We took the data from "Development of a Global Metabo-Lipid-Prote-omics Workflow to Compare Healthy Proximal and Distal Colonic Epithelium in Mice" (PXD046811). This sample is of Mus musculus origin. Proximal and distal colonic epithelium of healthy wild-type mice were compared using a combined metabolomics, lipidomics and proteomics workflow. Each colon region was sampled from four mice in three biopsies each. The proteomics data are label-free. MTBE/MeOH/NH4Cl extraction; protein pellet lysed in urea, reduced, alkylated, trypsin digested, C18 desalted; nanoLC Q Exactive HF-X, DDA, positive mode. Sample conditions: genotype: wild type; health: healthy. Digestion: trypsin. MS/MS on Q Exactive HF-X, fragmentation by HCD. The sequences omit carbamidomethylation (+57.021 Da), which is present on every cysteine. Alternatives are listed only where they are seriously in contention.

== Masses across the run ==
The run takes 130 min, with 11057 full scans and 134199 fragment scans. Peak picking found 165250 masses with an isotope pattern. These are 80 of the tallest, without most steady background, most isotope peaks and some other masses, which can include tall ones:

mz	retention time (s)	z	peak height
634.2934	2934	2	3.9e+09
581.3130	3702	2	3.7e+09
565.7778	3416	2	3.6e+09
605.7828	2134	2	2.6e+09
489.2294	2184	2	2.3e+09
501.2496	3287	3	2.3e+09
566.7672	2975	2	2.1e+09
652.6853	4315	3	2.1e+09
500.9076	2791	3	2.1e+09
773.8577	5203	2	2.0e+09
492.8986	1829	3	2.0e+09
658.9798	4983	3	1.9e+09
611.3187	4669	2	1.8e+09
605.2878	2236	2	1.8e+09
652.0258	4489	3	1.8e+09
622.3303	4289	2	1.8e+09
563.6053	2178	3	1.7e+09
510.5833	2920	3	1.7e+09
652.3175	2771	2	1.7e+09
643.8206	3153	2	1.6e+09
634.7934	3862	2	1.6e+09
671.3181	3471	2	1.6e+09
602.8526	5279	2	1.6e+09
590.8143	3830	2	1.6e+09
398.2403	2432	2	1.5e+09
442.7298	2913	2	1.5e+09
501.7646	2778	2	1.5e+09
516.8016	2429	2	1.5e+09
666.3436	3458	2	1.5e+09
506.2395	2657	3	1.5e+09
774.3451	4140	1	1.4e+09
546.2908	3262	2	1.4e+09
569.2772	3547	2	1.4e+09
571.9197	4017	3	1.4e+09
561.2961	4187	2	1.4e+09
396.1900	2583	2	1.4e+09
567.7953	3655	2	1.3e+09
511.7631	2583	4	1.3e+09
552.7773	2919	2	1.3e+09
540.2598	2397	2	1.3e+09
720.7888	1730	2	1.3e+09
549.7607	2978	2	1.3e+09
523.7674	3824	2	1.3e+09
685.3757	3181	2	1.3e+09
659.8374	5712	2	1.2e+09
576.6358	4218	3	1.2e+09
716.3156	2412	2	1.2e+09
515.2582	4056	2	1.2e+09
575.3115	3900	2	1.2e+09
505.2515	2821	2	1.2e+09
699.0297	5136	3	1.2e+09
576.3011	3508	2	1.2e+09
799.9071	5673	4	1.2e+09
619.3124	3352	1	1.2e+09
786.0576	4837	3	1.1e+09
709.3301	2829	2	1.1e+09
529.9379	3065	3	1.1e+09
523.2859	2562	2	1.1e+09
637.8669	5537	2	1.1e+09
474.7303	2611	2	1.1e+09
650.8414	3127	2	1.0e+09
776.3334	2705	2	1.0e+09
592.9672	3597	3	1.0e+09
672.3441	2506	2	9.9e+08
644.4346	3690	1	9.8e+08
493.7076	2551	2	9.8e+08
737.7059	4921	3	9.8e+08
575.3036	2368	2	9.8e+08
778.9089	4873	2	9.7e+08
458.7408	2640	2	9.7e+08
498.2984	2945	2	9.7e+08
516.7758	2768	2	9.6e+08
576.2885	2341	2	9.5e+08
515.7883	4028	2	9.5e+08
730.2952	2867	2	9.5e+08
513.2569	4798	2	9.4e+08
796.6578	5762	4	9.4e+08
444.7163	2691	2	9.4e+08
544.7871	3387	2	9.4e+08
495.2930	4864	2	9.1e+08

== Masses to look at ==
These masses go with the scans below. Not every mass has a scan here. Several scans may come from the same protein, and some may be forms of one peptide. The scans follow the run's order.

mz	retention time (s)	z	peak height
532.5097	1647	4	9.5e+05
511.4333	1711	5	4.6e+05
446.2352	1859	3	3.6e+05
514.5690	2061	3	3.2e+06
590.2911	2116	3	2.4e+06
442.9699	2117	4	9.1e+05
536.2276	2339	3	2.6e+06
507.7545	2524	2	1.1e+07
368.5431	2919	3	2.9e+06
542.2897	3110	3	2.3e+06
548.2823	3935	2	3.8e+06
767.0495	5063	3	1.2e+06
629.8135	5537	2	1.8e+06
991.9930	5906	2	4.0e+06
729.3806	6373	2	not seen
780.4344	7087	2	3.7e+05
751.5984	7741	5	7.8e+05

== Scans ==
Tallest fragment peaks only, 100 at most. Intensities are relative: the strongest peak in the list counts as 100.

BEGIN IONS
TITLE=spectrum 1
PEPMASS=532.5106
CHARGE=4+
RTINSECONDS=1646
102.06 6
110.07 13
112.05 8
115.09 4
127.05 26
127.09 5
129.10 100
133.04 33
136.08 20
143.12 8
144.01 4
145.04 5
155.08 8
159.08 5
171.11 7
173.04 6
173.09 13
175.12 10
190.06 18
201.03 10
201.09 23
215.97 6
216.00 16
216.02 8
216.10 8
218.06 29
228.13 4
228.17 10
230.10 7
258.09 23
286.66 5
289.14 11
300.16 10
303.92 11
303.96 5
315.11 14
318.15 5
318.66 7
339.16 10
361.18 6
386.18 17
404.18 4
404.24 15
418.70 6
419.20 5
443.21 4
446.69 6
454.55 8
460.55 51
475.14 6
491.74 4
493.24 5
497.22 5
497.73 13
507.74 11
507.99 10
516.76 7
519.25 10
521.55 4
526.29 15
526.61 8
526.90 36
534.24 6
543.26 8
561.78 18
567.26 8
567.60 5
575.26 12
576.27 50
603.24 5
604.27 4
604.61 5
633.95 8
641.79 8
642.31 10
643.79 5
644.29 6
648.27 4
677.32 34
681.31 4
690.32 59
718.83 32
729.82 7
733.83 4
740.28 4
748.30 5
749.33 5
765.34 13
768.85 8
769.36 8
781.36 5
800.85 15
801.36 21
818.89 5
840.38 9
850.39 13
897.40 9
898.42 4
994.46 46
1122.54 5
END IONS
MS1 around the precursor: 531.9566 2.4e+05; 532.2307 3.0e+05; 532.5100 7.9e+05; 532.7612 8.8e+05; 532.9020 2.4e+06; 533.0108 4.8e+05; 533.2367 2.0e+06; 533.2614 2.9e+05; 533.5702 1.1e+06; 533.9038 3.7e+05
Leading candidate: VKAEVAAGDHPTDAEM[+15.9949]KGER
Chance of being right: 0.90
Runners-up: none
Protein: Peptidyl-prolyl cis-trans isomerase FKBP4 (Fkbp4, P30416)
Ion assignments: 102.06 = E immonium, 110.07 = H immonium, 175.12 = y1, 228.17 = b2, 286.66 = y5-CH4SO++, 318.66 = y5++, 361.18 = y3, 418.70 = y7++, 507.74 = y19++++, 507.99 = y19++++ isotope, 543.26 = y10-CH4SO++, 567.26 = y16+++, 575.26 = y10++, 633.95 = y18+++, 643.79 = y11++, 644.29 = y11++ isotope, 729.82 = y13++, 765.34 = y14++, 768.85 = y15-CH4SO++, 769.36 = y15-CH4SO++ isotope, 800.85 = y15++, 801.36 = y15++ isotope, 850.39 = y16++
Probably mixed in: CGPCKPGYTGDQTR [z=3] - 218.06 = b2, 315.11 = b3, 475.14 = b4, 519.25 = y4, 576.27 = y5, 603.24 = b5, 677.32 = y6, 840.38 = y7, 897.40 = y8, 994.46 = y9

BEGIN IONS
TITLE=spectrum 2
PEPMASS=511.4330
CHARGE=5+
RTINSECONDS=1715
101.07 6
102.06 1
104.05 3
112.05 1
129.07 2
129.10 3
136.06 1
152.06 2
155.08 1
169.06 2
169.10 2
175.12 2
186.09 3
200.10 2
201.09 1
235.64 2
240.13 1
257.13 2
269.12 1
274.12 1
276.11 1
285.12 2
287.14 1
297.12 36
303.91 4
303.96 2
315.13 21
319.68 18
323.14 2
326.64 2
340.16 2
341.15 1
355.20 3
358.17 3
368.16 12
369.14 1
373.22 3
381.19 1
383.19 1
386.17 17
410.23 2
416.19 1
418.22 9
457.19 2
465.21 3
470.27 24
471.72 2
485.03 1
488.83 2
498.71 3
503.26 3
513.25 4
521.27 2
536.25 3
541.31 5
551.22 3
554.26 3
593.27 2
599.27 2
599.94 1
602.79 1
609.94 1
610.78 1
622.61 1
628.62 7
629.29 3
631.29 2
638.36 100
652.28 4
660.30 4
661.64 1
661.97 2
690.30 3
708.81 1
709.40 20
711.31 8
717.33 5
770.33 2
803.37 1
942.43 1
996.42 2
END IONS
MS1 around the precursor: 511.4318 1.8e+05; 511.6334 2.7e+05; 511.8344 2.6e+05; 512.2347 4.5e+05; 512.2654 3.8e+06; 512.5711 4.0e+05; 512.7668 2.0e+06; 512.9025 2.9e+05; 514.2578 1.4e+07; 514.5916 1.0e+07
Leading candidate: GGPGGGGMVGGGGHRPHEGPGGSMGSGHR
Chance of being right: 0.60
Runners-up: none
Protein: Serine/threonine-protein phosphatase 1 regulatory subunit 10 (Ppp1r10, Q80W00), if the peptide is right
Ion assignments: 102.06 = E immonium, 104.05 = M immonium, 175.12 = y1, 257.13 = y5++, 269.12 = b4, 386.17 = y8-NH3++, 471.72 = y10++, 513.25 = y5, 628.62 = y20+++, 661.64 = y21+++, 661.97 = y21+++ isotope, 770.33 = y8-H2O, 942.43 = y10
Probably mixed in: EGQAPAPPTR [z=2] - 315.13 = b3, 373.22 = y3, 470.27 = y4, 541.31 = y5, 554.26 = b6, 638.36 = y6, 709.40 = y7

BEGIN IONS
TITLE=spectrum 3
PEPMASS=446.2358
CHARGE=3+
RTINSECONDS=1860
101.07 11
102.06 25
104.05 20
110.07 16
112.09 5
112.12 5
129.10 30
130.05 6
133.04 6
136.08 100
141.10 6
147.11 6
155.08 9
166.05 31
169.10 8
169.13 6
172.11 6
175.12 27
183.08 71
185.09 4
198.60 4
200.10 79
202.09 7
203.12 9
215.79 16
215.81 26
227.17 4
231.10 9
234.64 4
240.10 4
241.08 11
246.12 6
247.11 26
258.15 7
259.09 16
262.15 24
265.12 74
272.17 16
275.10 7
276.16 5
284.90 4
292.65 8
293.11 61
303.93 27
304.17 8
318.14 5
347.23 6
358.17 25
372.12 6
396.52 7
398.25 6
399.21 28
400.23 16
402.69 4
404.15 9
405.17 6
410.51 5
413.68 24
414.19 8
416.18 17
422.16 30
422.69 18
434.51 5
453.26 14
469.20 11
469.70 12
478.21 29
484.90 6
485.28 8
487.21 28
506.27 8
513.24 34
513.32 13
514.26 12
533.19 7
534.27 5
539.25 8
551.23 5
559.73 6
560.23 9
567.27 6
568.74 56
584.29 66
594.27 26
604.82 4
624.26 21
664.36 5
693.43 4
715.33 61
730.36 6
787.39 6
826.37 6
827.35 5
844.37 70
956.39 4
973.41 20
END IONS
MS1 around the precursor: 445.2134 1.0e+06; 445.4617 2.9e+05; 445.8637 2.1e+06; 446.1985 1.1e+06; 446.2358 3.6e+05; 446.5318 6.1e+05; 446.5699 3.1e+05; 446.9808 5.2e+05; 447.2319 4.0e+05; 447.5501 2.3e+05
Leading candidate: GARPAPGGCIQPR
Chance of being right: 0.90
Runners-up: none
Protein: Calcium/calmodulin-dependent protein kinase kinase 2 (Camkk2, Q8C078)
Ion assignments: 101.07 = a2, 112.09 = R-NH3 immonium, 133.04 = C(cam) immonium, 175.12 = y1, 272.17 = y2, 304.17 = b7++, 400.23 = y3, 453.26 = b5, 513.32 = y4, 604.82 = y11++, 664.36 = b8, 730.36 = y6, 787.39 = y7
Probably mixed in: AQYEEMANHSR [z=3] - 200.10 = b2, 262.15 = y2, 399.21 = y3, 584.29 = y5, 715.33 = y6, 844.37 = y7

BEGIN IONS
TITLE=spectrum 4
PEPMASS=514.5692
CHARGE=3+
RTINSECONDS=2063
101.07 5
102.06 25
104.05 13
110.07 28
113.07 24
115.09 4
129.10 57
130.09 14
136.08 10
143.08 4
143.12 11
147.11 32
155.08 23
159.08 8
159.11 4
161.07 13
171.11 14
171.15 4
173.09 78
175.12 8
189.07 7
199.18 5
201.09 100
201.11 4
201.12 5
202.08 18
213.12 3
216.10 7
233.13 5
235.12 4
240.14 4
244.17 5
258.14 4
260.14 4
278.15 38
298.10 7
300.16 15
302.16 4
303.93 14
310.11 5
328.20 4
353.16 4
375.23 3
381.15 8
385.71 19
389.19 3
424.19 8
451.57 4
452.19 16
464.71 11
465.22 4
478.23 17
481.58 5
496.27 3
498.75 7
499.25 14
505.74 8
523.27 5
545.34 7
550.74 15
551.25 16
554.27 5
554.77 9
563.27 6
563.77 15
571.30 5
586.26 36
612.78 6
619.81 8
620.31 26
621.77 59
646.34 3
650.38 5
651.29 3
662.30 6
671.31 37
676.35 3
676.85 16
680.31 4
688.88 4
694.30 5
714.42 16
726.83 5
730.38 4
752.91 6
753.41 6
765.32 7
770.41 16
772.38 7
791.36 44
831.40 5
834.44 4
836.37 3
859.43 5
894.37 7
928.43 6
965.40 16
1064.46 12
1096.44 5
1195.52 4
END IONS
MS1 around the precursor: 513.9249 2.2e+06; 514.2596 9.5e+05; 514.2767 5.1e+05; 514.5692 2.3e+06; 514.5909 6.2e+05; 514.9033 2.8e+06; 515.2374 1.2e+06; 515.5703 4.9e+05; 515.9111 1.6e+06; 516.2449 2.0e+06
Leading candidate: AEVAAGDHPTDAEMK
Chance of being right: 0.99
Runners-up: none
Protein: Peptidyl-prolyl cis-trans isomerase FKBP4 (Fkbp4, P30416)
Ion assignments: 102.06 = E immonium, 104.05 = M immonium, 110.07 = H immonium, 115.09 = int. AA-CO, 129.10 = y1-H2O, 130.09 = y1-NH3, 143.08 = int. AA, 143.12 = int. VA-CO, 147.11 = y1, 171.11 = int. VA, 173.09 = a2, 201.09 = b2, 235.12 = int. HP, 260.14 = y2-H2O, 278.15 = y2, 300.16 = b3, 310.11 = int. GDH, 381.15 = int. AGDH, 389.19 = y3-H2O, 464.71 = y8++, 478.23 = y4, 499.25 = b6, 550.74 = y10++, 586.26 = y11++, 621.77 = y12++, 662.30 = y13-H2O++, 671.31 = y13++, 694.30 = y6, 726.83 = y14-H2O++, 791.36 = y7, 928.43 = y8, 1064.46 = b11

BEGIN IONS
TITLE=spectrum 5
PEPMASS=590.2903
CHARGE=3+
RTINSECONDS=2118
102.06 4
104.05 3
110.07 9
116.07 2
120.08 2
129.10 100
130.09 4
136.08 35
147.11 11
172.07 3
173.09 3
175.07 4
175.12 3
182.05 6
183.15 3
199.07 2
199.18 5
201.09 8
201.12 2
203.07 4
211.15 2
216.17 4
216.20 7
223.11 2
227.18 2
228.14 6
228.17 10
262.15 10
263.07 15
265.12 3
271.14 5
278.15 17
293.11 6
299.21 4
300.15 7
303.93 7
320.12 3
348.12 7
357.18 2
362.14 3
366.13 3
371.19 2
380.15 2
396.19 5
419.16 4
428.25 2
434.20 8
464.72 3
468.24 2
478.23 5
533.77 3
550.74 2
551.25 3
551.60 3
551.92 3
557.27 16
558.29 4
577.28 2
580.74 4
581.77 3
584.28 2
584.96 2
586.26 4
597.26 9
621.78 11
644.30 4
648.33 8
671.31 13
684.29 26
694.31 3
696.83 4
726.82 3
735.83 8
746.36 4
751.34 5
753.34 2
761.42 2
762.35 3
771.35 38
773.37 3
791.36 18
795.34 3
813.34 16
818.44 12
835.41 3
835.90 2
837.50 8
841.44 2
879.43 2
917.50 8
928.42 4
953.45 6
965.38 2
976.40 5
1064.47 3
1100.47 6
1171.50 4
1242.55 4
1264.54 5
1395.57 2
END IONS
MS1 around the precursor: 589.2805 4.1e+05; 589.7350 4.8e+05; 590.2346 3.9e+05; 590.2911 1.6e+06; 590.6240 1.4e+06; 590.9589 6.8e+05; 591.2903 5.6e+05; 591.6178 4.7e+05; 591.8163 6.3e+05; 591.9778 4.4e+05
Compared with scan 4, the neutral mass is about 227.16 Da heavier. Shared peaks include scan 4's y6, y7, y8, y8++, y10++, y11++, y12++ and y13++. Moved by the same mass: scan 4's b2 to 428.25 (b4 here).
Leading candidate: VKAEVAAGDHPTDAEMK
Chance of being right: 0.99
Runners-up: none
Protein: Peptidyl-prolyl cis-trans isomerase FKBP4 (Fkbp4, P30416)
Ion assignments: 102.06 = E immonium, 104.05 = M immonium, 110.07 = H immonium, 129.10 = y1-H2O, 130.09 = y1-NH3, 147.11 = y1, 211.15 = b2-NH3, 228.17 = b2, 278.15 = y2, 299.21 = b3, 300.15 = int. AEV, 371.19 = int. AEVA, 396.19 = y7++, 428.25 = b4, 464.72 = y8++, 478.23 = y4, 550.74 = y10++, 557.27 = y16+++, 584.28 = p-H2O+++, 586.26 = y11++, 621.78 = y12++, 671.31 = y13++, 694.31 = y6, 726.82 = y14-H2O++, 735.83 = y14++, 746.36 = b15++, 762.35 = y15-H2O++, 771.35 = y15++, 791.36 = y7, 841.44 = b9, 928.42 = y8, 1100.47 = y10, 1171.50 = y11, 1242.55 = y12

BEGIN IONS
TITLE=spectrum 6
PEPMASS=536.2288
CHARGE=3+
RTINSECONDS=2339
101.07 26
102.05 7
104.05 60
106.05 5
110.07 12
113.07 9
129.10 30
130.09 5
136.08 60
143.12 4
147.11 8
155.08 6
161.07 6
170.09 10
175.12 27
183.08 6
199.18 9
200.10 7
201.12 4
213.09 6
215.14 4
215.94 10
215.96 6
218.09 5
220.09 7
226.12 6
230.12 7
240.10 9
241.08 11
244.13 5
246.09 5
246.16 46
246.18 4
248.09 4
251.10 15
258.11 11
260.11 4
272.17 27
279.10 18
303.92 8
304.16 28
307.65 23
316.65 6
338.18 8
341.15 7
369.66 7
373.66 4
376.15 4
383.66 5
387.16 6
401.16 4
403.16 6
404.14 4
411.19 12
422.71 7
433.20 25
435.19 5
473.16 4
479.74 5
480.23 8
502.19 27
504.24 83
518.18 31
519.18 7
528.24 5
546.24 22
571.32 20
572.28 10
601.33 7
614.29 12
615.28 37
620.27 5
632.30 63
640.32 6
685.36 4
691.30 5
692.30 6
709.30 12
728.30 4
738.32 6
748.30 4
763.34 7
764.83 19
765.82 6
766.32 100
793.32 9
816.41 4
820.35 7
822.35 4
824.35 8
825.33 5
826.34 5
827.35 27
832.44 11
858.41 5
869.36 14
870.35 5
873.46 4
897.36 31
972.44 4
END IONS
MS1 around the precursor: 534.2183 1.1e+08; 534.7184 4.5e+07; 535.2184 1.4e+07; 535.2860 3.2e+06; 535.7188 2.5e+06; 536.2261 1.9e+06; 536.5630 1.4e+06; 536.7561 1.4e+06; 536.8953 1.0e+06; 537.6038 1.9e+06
Leading candidate: not identified

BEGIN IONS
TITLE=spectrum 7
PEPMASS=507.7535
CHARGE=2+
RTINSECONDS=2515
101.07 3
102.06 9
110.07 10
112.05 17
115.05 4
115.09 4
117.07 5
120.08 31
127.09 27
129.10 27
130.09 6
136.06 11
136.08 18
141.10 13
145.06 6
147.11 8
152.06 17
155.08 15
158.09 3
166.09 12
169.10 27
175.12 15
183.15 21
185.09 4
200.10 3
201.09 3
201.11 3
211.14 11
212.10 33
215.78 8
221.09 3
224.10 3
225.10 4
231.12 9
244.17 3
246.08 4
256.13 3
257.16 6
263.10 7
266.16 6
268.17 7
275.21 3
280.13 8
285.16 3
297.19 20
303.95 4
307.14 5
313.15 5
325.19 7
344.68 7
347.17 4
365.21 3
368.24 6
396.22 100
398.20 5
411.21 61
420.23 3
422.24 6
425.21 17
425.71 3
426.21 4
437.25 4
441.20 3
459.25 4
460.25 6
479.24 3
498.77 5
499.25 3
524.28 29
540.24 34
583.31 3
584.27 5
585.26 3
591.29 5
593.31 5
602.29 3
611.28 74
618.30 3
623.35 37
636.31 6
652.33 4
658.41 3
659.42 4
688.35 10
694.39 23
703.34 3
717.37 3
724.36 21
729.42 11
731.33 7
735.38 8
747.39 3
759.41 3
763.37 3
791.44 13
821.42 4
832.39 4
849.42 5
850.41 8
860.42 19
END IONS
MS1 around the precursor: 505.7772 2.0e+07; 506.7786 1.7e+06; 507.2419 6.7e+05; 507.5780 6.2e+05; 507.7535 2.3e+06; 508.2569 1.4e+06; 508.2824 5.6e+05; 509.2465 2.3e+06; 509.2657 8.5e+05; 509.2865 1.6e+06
Leading candidate: GPPDEVICK
Chance of being right: 0.90
Runners-up: none
Protein: Tubulin-specific chaperone D (Tbcd, Q8BYA0)
Ion assignments: 102.06 = E immonium, 127.09 = a2, 129.10 = y1-H2O, 130.09 = y1-NH3, 147.11 = y1, 155.08 = b2, 307.14 = y2, 420.23 = y3, 479.24 = y8++, 763.37 = y6, 860.42 = y7
Probably mixed in: REGTGTETPMIGDR [z=3] - 175.12 = y1, 347.17 = y3, 460.25 = y4, 591.29 = y5, 602.29 = b6, 688.35 = y6, 832.39 = b8

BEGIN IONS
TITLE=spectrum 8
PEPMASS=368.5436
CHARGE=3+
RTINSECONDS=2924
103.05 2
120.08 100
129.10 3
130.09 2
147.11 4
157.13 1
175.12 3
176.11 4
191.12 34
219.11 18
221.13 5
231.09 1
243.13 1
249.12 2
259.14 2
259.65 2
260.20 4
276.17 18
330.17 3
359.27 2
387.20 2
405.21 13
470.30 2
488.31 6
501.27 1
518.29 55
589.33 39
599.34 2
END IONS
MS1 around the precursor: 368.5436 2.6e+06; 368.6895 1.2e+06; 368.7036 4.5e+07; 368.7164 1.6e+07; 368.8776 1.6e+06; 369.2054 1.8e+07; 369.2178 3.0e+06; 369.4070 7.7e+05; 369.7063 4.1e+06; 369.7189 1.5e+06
Leading candidate: TEKLPMGSIK
Chance of being right: 0.70
Runners-up: none
Protein: Ubiquitin domain-containing protein UBFD1 (Ubfd1, Q78JW9), if the peptide is right
Ion assignments: 129.10 = y1-H2O, 130.09 = y1-NH3, 147.11 = y1, 231.09 = b2, 259.14 = y5-H2O++, 260.20 = y2, 276.17 = b5-H2O++

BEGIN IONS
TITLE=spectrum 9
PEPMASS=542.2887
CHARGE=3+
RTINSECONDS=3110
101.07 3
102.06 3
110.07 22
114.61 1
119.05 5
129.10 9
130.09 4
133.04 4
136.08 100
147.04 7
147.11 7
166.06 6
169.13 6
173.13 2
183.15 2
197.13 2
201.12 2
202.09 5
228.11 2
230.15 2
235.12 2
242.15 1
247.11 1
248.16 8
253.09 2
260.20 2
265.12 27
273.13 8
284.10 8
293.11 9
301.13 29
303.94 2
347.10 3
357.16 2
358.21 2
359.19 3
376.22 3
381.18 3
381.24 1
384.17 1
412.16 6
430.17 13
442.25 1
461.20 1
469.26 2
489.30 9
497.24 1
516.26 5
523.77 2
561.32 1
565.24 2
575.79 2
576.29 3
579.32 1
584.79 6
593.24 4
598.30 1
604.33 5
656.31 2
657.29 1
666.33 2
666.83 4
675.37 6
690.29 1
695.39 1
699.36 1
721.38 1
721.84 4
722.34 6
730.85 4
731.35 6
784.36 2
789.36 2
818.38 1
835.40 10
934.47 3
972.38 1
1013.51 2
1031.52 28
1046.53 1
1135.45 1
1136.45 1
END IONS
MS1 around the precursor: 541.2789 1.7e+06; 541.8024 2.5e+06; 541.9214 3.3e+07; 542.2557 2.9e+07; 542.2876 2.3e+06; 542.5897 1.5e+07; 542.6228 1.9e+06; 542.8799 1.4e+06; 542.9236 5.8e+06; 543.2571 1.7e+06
Leading candidate: HDVKVPLDSTGSELK
Chance of being right: 0.90
Runners-up: none
Protein: Ubiquitin domain-containing protein UBFD1 (Ubfd1, Q78JW9)
Ion assignments: 102.06 = E immonium, 110.07 = H immonium, 129.10 = y1-H2O, 130.09 = y1-NH3, 147.11 = y1, 253.09 = b2, 260.20 = y2, 516.26 = y5-NH3, 523.77 = y10++, 561.32 = b5-H2O, 579.32 = b5, 721.38 = y7, 818.38 = y8-H2O, 1046.53 = y10

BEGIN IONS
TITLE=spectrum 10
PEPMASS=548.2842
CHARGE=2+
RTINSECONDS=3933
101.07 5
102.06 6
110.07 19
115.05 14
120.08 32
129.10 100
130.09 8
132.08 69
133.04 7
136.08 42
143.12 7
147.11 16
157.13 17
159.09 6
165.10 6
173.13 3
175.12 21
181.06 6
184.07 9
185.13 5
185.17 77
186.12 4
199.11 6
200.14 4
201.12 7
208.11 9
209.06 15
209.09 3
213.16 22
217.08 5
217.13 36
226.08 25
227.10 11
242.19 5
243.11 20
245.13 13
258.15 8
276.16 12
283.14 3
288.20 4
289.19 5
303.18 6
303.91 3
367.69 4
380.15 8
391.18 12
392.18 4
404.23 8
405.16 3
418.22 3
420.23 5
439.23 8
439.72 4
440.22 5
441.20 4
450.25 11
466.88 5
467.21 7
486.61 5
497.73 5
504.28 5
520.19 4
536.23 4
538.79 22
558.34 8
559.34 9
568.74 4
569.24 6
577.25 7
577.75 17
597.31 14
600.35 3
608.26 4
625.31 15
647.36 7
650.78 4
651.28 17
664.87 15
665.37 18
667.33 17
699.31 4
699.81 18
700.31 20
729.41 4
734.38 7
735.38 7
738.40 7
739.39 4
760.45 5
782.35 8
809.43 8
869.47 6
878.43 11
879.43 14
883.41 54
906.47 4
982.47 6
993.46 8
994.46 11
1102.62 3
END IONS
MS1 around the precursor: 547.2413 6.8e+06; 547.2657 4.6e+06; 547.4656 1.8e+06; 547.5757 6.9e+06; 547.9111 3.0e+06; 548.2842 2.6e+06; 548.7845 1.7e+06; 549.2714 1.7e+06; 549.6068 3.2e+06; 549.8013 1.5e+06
Leading candidate: LVTDYLDEK
Chance of being right: 0.99
Runners-up: none
Protein: Tubulin-specific chaperone D (Tbcd, Q8BYA0)
Ion assignments: 102.06 = E immonium, 129.10 = y1-H2O, 130.09 = y1-NH3, 136.08 = Y immonium, 147.11 = y1, 185.17 = a2, 213.16 = b2, 258.15 = y2-H2O, 276.16 = y2, 380.15 = int. TDY, 391.18 = y3, 392.18 = int. DYL, 667.33 = y5, 782.35 = y6, 883.41 = y7, 982.47 = y8
Probably mixed in: NQPFCDGSHFFQR [z=3] - 175.12 = y1, 243.11 = b2, 303.18 = y2, 450.25 = y3, 597.31 = y4, 734.38 = y5, 878.43 = y7, 993.46 = y8

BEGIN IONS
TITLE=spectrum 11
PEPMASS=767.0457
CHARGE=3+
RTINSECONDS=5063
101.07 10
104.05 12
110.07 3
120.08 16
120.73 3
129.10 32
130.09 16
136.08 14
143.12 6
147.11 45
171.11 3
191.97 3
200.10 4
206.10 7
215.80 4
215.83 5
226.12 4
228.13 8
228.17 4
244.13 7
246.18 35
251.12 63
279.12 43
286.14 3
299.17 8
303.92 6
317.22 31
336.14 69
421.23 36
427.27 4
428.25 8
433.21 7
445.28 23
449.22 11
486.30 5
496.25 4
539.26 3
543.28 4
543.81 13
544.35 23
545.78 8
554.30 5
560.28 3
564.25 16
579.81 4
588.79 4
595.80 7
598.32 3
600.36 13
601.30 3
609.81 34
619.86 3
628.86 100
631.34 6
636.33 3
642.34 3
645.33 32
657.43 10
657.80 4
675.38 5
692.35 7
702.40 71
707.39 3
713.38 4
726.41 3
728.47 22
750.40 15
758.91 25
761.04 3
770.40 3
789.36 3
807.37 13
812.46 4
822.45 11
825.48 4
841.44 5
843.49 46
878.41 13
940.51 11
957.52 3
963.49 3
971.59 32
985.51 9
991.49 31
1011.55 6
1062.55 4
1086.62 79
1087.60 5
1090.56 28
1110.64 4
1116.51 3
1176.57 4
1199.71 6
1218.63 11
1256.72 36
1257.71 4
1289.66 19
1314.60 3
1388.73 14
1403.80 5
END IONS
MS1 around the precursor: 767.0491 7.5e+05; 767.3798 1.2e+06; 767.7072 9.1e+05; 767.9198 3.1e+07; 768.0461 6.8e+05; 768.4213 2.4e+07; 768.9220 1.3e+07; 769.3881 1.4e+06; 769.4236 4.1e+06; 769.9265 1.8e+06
Leading candidate: RYELLFYPTDGSVEMHDVK
Chance of being right: 0.90
Runners-up: none
Protein: Nucleoside diphosphate kinase homolog 7 (Nme7, Q9QXL8)
Ion assignments: 104.05 = M immonium, 110.07 = H immonium, 120.08 = F immonium, 129.10 = y1-H2O, 130.09 = y1-NH3, 136.08 = Y immonium, 147.11 = y1, 228.17 = y2-H2O, 246.18 = y2, 657.80 = y12++, 675.38 = b5, 761.04 = p-H2O+++, 822.45 = b6, 957.52 = a7, 985.51 = b7, 1314.60 = y12
Probably mixed in: MFGIDKDAIVQAVK [z=2] - 279.12 = b2, 317.22 = y3, 336.14 = b3, 445.28 = y4, 449.22 = b4, 544.35 = y5, 564.25 = b5, 657.43 = y6, 692.35 = b6, 728.47 = y7, 807.37 = b7, 843.49 = y8, 878.41 = b8, 971.59 = y9, 991.49 = b9, 1086.62 = y10, 1090.56 = b10, 1199.71 = y11, 1218.63 = b11, 1256.72 = y12, 1289.66 = b12, 1388.73 = b13, 1403.80 = y13

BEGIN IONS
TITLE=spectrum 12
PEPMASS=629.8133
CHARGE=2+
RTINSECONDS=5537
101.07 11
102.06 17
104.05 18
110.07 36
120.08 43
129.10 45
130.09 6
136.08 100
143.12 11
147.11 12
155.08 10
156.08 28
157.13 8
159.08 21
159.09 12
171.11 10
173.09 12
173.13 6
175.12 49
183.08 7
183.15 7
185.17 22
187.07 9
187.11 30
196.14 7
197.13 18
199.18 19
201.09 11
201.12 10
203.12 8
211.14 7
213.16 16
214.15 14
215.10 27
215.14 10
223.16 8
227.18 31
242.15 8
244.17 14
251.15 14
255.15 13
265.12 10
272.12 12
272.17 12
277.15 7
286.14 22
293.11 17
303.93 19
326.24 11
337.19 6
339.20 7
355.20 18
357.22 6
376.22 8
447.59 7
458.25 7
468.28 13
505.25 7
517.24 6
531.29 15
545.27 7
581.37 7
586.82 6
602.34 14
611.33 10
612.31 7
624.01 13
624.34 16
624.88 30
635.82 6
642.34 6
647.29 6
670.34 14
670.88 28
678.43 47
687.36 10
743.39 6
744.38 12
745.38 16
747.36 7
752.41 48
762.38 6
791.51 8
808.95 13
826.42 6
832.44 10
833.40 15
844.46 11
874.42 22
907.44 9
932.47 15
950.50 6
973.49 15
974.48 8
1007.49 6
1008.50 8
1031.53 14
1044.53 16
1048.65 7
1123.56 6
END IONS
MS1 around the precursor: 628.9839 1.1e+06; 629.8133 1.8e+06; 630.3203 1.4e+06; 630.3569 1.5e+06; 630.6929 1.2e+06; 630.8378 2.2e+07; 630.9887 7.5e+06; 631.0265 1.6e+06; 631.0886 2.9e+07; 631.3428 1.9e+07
Leading candidate: DVAVETWWPR
Chance of being right: 0.99
Runners-up: none
Protein: Beta-mannosidase (Manba, Q8K2I4)
Ion assignments: 102.06 = E immonium, 159.09 = W immonium, 175.12 = y1, 187.11 = a2, 215.10 = b2, 255.15 = y2-NH3, 272.17 = y2, 286.14 = b3, 458.25 = y3, 745.38 = y5, 874.42 = y6, 973.49 = y7, 1044.53 = y8

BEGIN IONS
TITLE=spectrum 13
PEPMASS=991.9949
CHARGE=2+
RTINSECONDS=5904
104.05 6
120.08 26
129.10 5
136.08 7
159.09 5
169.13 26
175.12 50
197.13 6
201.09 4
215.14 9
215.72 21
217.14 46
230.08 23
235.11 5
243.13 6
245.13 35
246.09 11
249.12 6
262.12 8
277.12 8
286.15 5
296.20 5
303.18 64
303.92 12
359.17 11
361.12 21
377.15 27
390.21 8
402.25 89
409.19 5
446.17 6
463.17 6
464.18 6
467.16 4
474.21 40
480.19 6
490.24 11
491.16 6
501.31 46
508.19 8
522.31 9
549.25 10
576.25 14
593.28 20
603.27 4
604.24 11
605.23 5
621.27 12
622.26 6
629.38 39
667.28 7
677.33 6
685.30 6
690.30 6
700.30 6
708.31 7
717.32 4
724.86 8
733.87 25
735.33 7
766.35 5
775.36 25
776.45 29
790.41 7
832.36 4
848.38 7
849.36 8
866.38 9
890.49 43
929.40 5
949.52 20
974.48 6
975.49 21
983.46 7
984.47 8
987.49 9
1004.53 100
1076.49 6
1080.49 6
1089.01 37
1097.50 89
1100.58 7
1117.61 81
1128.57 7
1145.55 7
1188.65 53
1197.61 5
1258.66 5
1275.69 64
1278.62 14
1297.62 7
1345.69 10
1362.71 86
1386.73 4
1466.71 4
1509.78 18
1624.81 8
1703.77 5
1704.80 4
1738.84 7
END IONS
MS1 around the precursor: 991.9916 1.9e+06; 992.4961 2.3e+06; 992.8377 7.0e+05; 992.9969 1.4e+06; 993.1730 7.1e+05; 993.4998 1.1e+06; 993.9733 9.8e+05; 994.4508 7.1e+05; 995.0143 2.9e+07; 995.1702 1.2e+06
Leading candidate: LMNDFSSALNNFQVVQR
Chance of being right: 0.99
Runners-up: none
Protein: Syntaxin-12 (Stx12, Q9ER00)
Ion assignments: 104.05 = M immonium, 120.08 = F immonium, 175.12 = y1, 217.14 = a2, 230.08 = int. ND, 235.11 = int. FS, 245.13 = b2, 246.09 = int. MN, 262.12 = int. NF, 286.15 = y2-NH3, 303.18 = y2, 359.17 = b3, 361.12 = int. MND, 377.15 = int. NDF, 402.25 = y3, 464.18 = int. NDFS, 501.31 = y4, 593.28 = a5, 603.27 = b5-H2O, 604.24 = b5-NH3, 621.27 = b5, 629.38 = y5, 690.30 = b6-H2O, 708.31 = b6, 776.45 = y6, 890.49 = y7, 987.49 = y8-NH3, 1004.53 = y8, 1100.58 = y9-NH3, 1117.61 = y9, 1188.65 = y10, 1258.66 = y11-NH3, 1275.69 = y11, 1345.69 = y12-NH3, 1362.71 = y12, 1509.78 = y13, 1624.81 = y14, 1738.84 = y15
Probably mixed in: EIAEAYLGHPVTNAVITVPAYFNDSQR [z=3] - 243.13 = b2, 390.21 = y3, 766.35 = y6, 1097.50 = y9, 1297.62 = y11

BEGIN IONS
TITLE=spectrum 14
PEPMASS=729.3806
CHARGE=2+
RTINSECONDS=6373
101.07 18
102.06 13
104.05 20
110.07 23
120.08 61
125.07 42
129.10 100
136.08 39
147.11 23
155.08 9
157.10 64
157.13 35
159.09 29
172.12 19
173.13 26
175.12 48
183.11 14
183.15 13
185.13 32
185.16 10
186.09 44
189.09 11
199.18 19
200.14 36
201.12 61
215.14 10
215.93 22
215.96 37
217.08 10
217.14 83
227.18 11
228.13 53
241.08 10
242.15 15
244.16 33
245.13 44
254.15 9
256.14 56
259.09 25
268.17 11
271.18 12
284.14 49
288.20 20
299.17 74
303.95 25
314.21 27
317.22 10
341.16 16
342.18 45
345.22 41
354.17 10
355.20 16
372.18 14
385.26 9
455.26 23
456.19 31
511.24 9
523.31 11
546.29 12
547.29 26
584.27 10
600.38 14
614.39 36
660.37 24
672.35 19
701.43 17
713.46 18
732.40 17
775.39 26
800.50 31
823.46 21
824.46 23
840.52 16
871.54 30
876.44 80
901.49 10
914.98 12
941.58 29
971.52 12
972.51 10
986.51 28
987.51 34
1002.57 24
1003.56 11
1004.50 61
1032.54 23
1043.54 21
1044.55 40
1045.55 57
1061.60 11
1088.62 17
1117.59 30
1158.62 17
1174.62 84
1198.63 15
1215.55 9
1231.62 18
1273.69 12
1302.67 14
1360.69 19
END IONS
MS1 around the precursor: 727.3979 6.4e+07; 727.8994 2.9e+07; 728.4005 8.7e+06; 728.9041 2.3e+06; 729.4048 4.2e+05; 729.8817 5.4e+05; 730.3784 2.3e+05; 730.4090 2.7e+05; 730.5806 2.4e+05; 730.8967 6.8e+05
Leading candidate: PWGDMASLALLQR
Chance of being right: 0.95
Runners-up: none
Protein: Vacuolar protein sorting-associated protein 29 (Vps29, Q9QZ88)
Ion assignments: 101.07 = Q immonium, 104.05 = M immonium, 159.09 = W immonium, 175.12 = y1, 256.14 = a2, 284.14 = b2, 341.16 = b3, 456.19 = b4, 600.38 = y5, 672.35 = y12-NH3++, 713.46 = y6, 800.50 = y7, 871.54 = y8, 1002.57 = y9, 1117.59 = y10, 1174.62 = y11, 1360.69 = y12

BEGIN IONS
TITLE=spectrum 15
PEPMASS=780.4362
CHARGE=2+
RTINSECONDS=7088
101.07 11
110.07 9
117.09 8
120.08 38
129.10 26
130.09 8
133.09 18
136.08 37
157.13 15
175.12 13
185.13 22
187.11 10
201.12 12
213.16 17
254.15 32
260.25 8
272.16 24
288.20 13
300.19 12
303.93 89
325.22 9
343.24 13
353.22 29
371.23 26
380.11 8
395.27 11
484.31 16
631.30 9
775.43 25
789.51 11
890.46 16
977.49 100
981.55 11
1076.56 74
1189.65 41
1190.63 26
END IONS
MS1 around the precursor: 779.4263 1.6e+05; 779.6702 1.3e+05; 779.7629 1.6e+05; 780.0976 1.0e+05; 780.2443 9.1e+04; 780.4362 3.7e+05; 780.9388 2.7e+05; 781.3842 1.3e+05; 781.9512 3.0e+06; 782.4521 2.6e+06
Leading candidate: LASVLVSDWMAVIR
Chance of being right: 0.99
Runners-up: none
Protein: Serine/threonine-protein phosphatase 1 regulatory subunit 10 (Ppp1r10, Q80W00)
Ion assignments: 157.13 = a2, 175.12 = y1, 185.13 = b2, 187.11 = int. SV, 213.16 = int. VL, 254.15 = b3-H2O, 272.16 = b3, 288.20 = y2, 300.19 = int. SVL, 343.24 = a4, 353.22 = b4-H2O, 371.23 = b4, 484.31 = b5, 775.43 = y6, 890.46 = y7, 977.49 = y8, 1076.56 = y9, 1189.65 = y10

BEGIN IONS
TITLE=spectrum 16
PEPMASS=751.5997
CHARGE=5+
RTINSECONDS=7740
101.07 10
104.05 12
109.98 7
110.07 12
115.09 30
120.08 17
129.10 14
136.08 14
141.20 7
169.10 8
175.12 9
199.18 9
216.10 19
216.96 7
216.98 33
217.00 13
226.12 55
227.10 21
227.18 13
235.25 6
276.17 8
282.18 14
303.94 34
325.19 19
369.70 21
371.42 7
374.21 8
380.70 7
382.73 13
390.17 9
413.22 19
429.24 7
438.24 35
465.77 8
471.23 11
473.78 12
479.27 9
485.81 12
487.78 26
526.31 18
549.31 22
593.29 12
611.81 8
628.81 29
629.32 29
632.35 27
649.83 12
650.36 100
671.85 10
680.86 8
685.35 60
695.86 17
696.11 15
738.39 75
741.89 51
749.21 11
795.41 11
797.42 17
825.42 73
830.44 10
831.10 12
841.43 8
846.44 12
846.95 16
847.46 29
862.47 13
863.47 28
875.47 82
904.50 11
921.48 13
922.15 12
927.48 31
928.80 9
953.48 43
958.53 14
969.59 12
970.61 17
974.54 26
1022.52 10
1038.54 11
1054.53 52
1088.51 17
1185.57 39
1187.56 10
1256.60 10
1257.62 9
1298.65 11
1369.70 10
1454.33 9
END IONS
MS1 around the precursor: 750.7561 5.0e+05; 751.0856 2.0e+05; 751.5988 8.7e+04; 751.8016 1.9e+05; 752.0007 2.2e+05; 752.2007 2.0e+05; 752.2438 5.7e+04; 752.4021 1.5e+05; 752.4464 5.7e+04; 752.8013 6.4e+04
Leading candidate: ALHNLTPQVPEYIAMHVFPALLLMTQSPDLHTR
Chance of being right: 0.99
Runners-up: none
Protein: Tubulin-specific chaperone D (Tbcd, Q8BYA0)
Ion assignments: 101.07 = Q immonium, 104.05 = M immonium, 110.07 = H immonium, 120.08 = F immonium, 136.08 = Y immonium, 169.10 = int. PA, 175.12 = y1, 199.18 = int. LL-CO, 216.10 = int. QS, 226.12 = int. PQ, 227.10 = int. PE, 227.18 = int. LL, 276.17 = y2, 282.18 = int. PAL, 325.19 = int. PQV, 369.70 = y6++, 374.21 = b7++, 390.17 = int. PEY, 413.22 = y3, 429.24 = b8-H2O++, 438.24 = b8++, 479.27 = b9-NH3++, 487.78 = b9++, 526.31 = y4, 549.31 = b5, 593.29 = y10++, 632.35 = b6-H2O, 649.83 = y11++, 650.36 = b6, 738.39 = y6, 825.42 = y7, 846.95 = y15++, 875.47 = b8, 927.48 = y24+++, 953.48 = y8, 974.54 = b9, 1022.52 = b18-H2O++, 1038.54 = y18++, 1054.53 = y9, 1185.57 = y10, 1298.65 = y11

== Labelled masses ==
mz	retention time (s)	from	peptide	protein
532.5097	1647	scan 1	VKAEVAAGDHPTDAEM[+15.9949]KGER	Fkbp4
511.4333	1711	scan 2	GGPGGGGMVGGGGHRPHEGPGGSMGSGHR (uncertain)	Ppp1r10, if the peptide is right
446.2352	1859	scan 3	GARPAPGGCIQPR	Camkk2
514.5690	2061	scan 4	AEVAAGDHPTDAEMK	Fkbp4
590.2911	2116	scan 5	VKAEVAAGDHPTDAEMK	Fkbp4
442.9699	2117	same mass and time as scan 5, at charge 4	VKAEVAAGDHPTDAEMK	Fkbp4
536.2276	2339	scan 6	unassigned	-
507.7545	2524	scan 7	GPPDEVICK	Tbcd
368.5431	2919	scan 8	TEKLPMGSIK (uncertain)	Ubfd1, if the peptide is right
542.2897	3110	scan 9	HDVKVPLDSTGSELK	Ubfd1
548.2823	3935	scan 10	LVTDYLDEK	Tbcd
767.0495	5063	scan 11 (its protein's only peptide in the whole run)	RYELLFYPTDGSVEMHDVK	Nme7 (rests on one peptide)
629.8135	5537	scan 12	DVAVETWWPR	Manba
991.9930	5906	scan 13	LMNDFSSALNNFQVVQR	Stx12
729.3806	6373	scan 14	PWGDMASLALLQR	Vps29
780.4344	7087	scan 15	LASVLVSDWMAVIR	Ppp1r10
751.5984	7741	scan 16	ALHNLTPQVPEYIAMHVFPALLLMTQSPDLHTR	Tbcd

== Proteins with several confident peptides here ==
- Scans 1, 4 and 5: 3 peptides of Peptidyl-prolyl cis-trans isomerase FKBP4 (Fkbp4, P30416). These scans cover residues 425-444 of its 458 residues.
- Scans 7, 10 and 16: 3 peptides of Tubulin-specific chaperone D (Tbcd, Q8BYA0). These scans cover residues 588-620, 644-652 and 837-845 of its 1196 residues.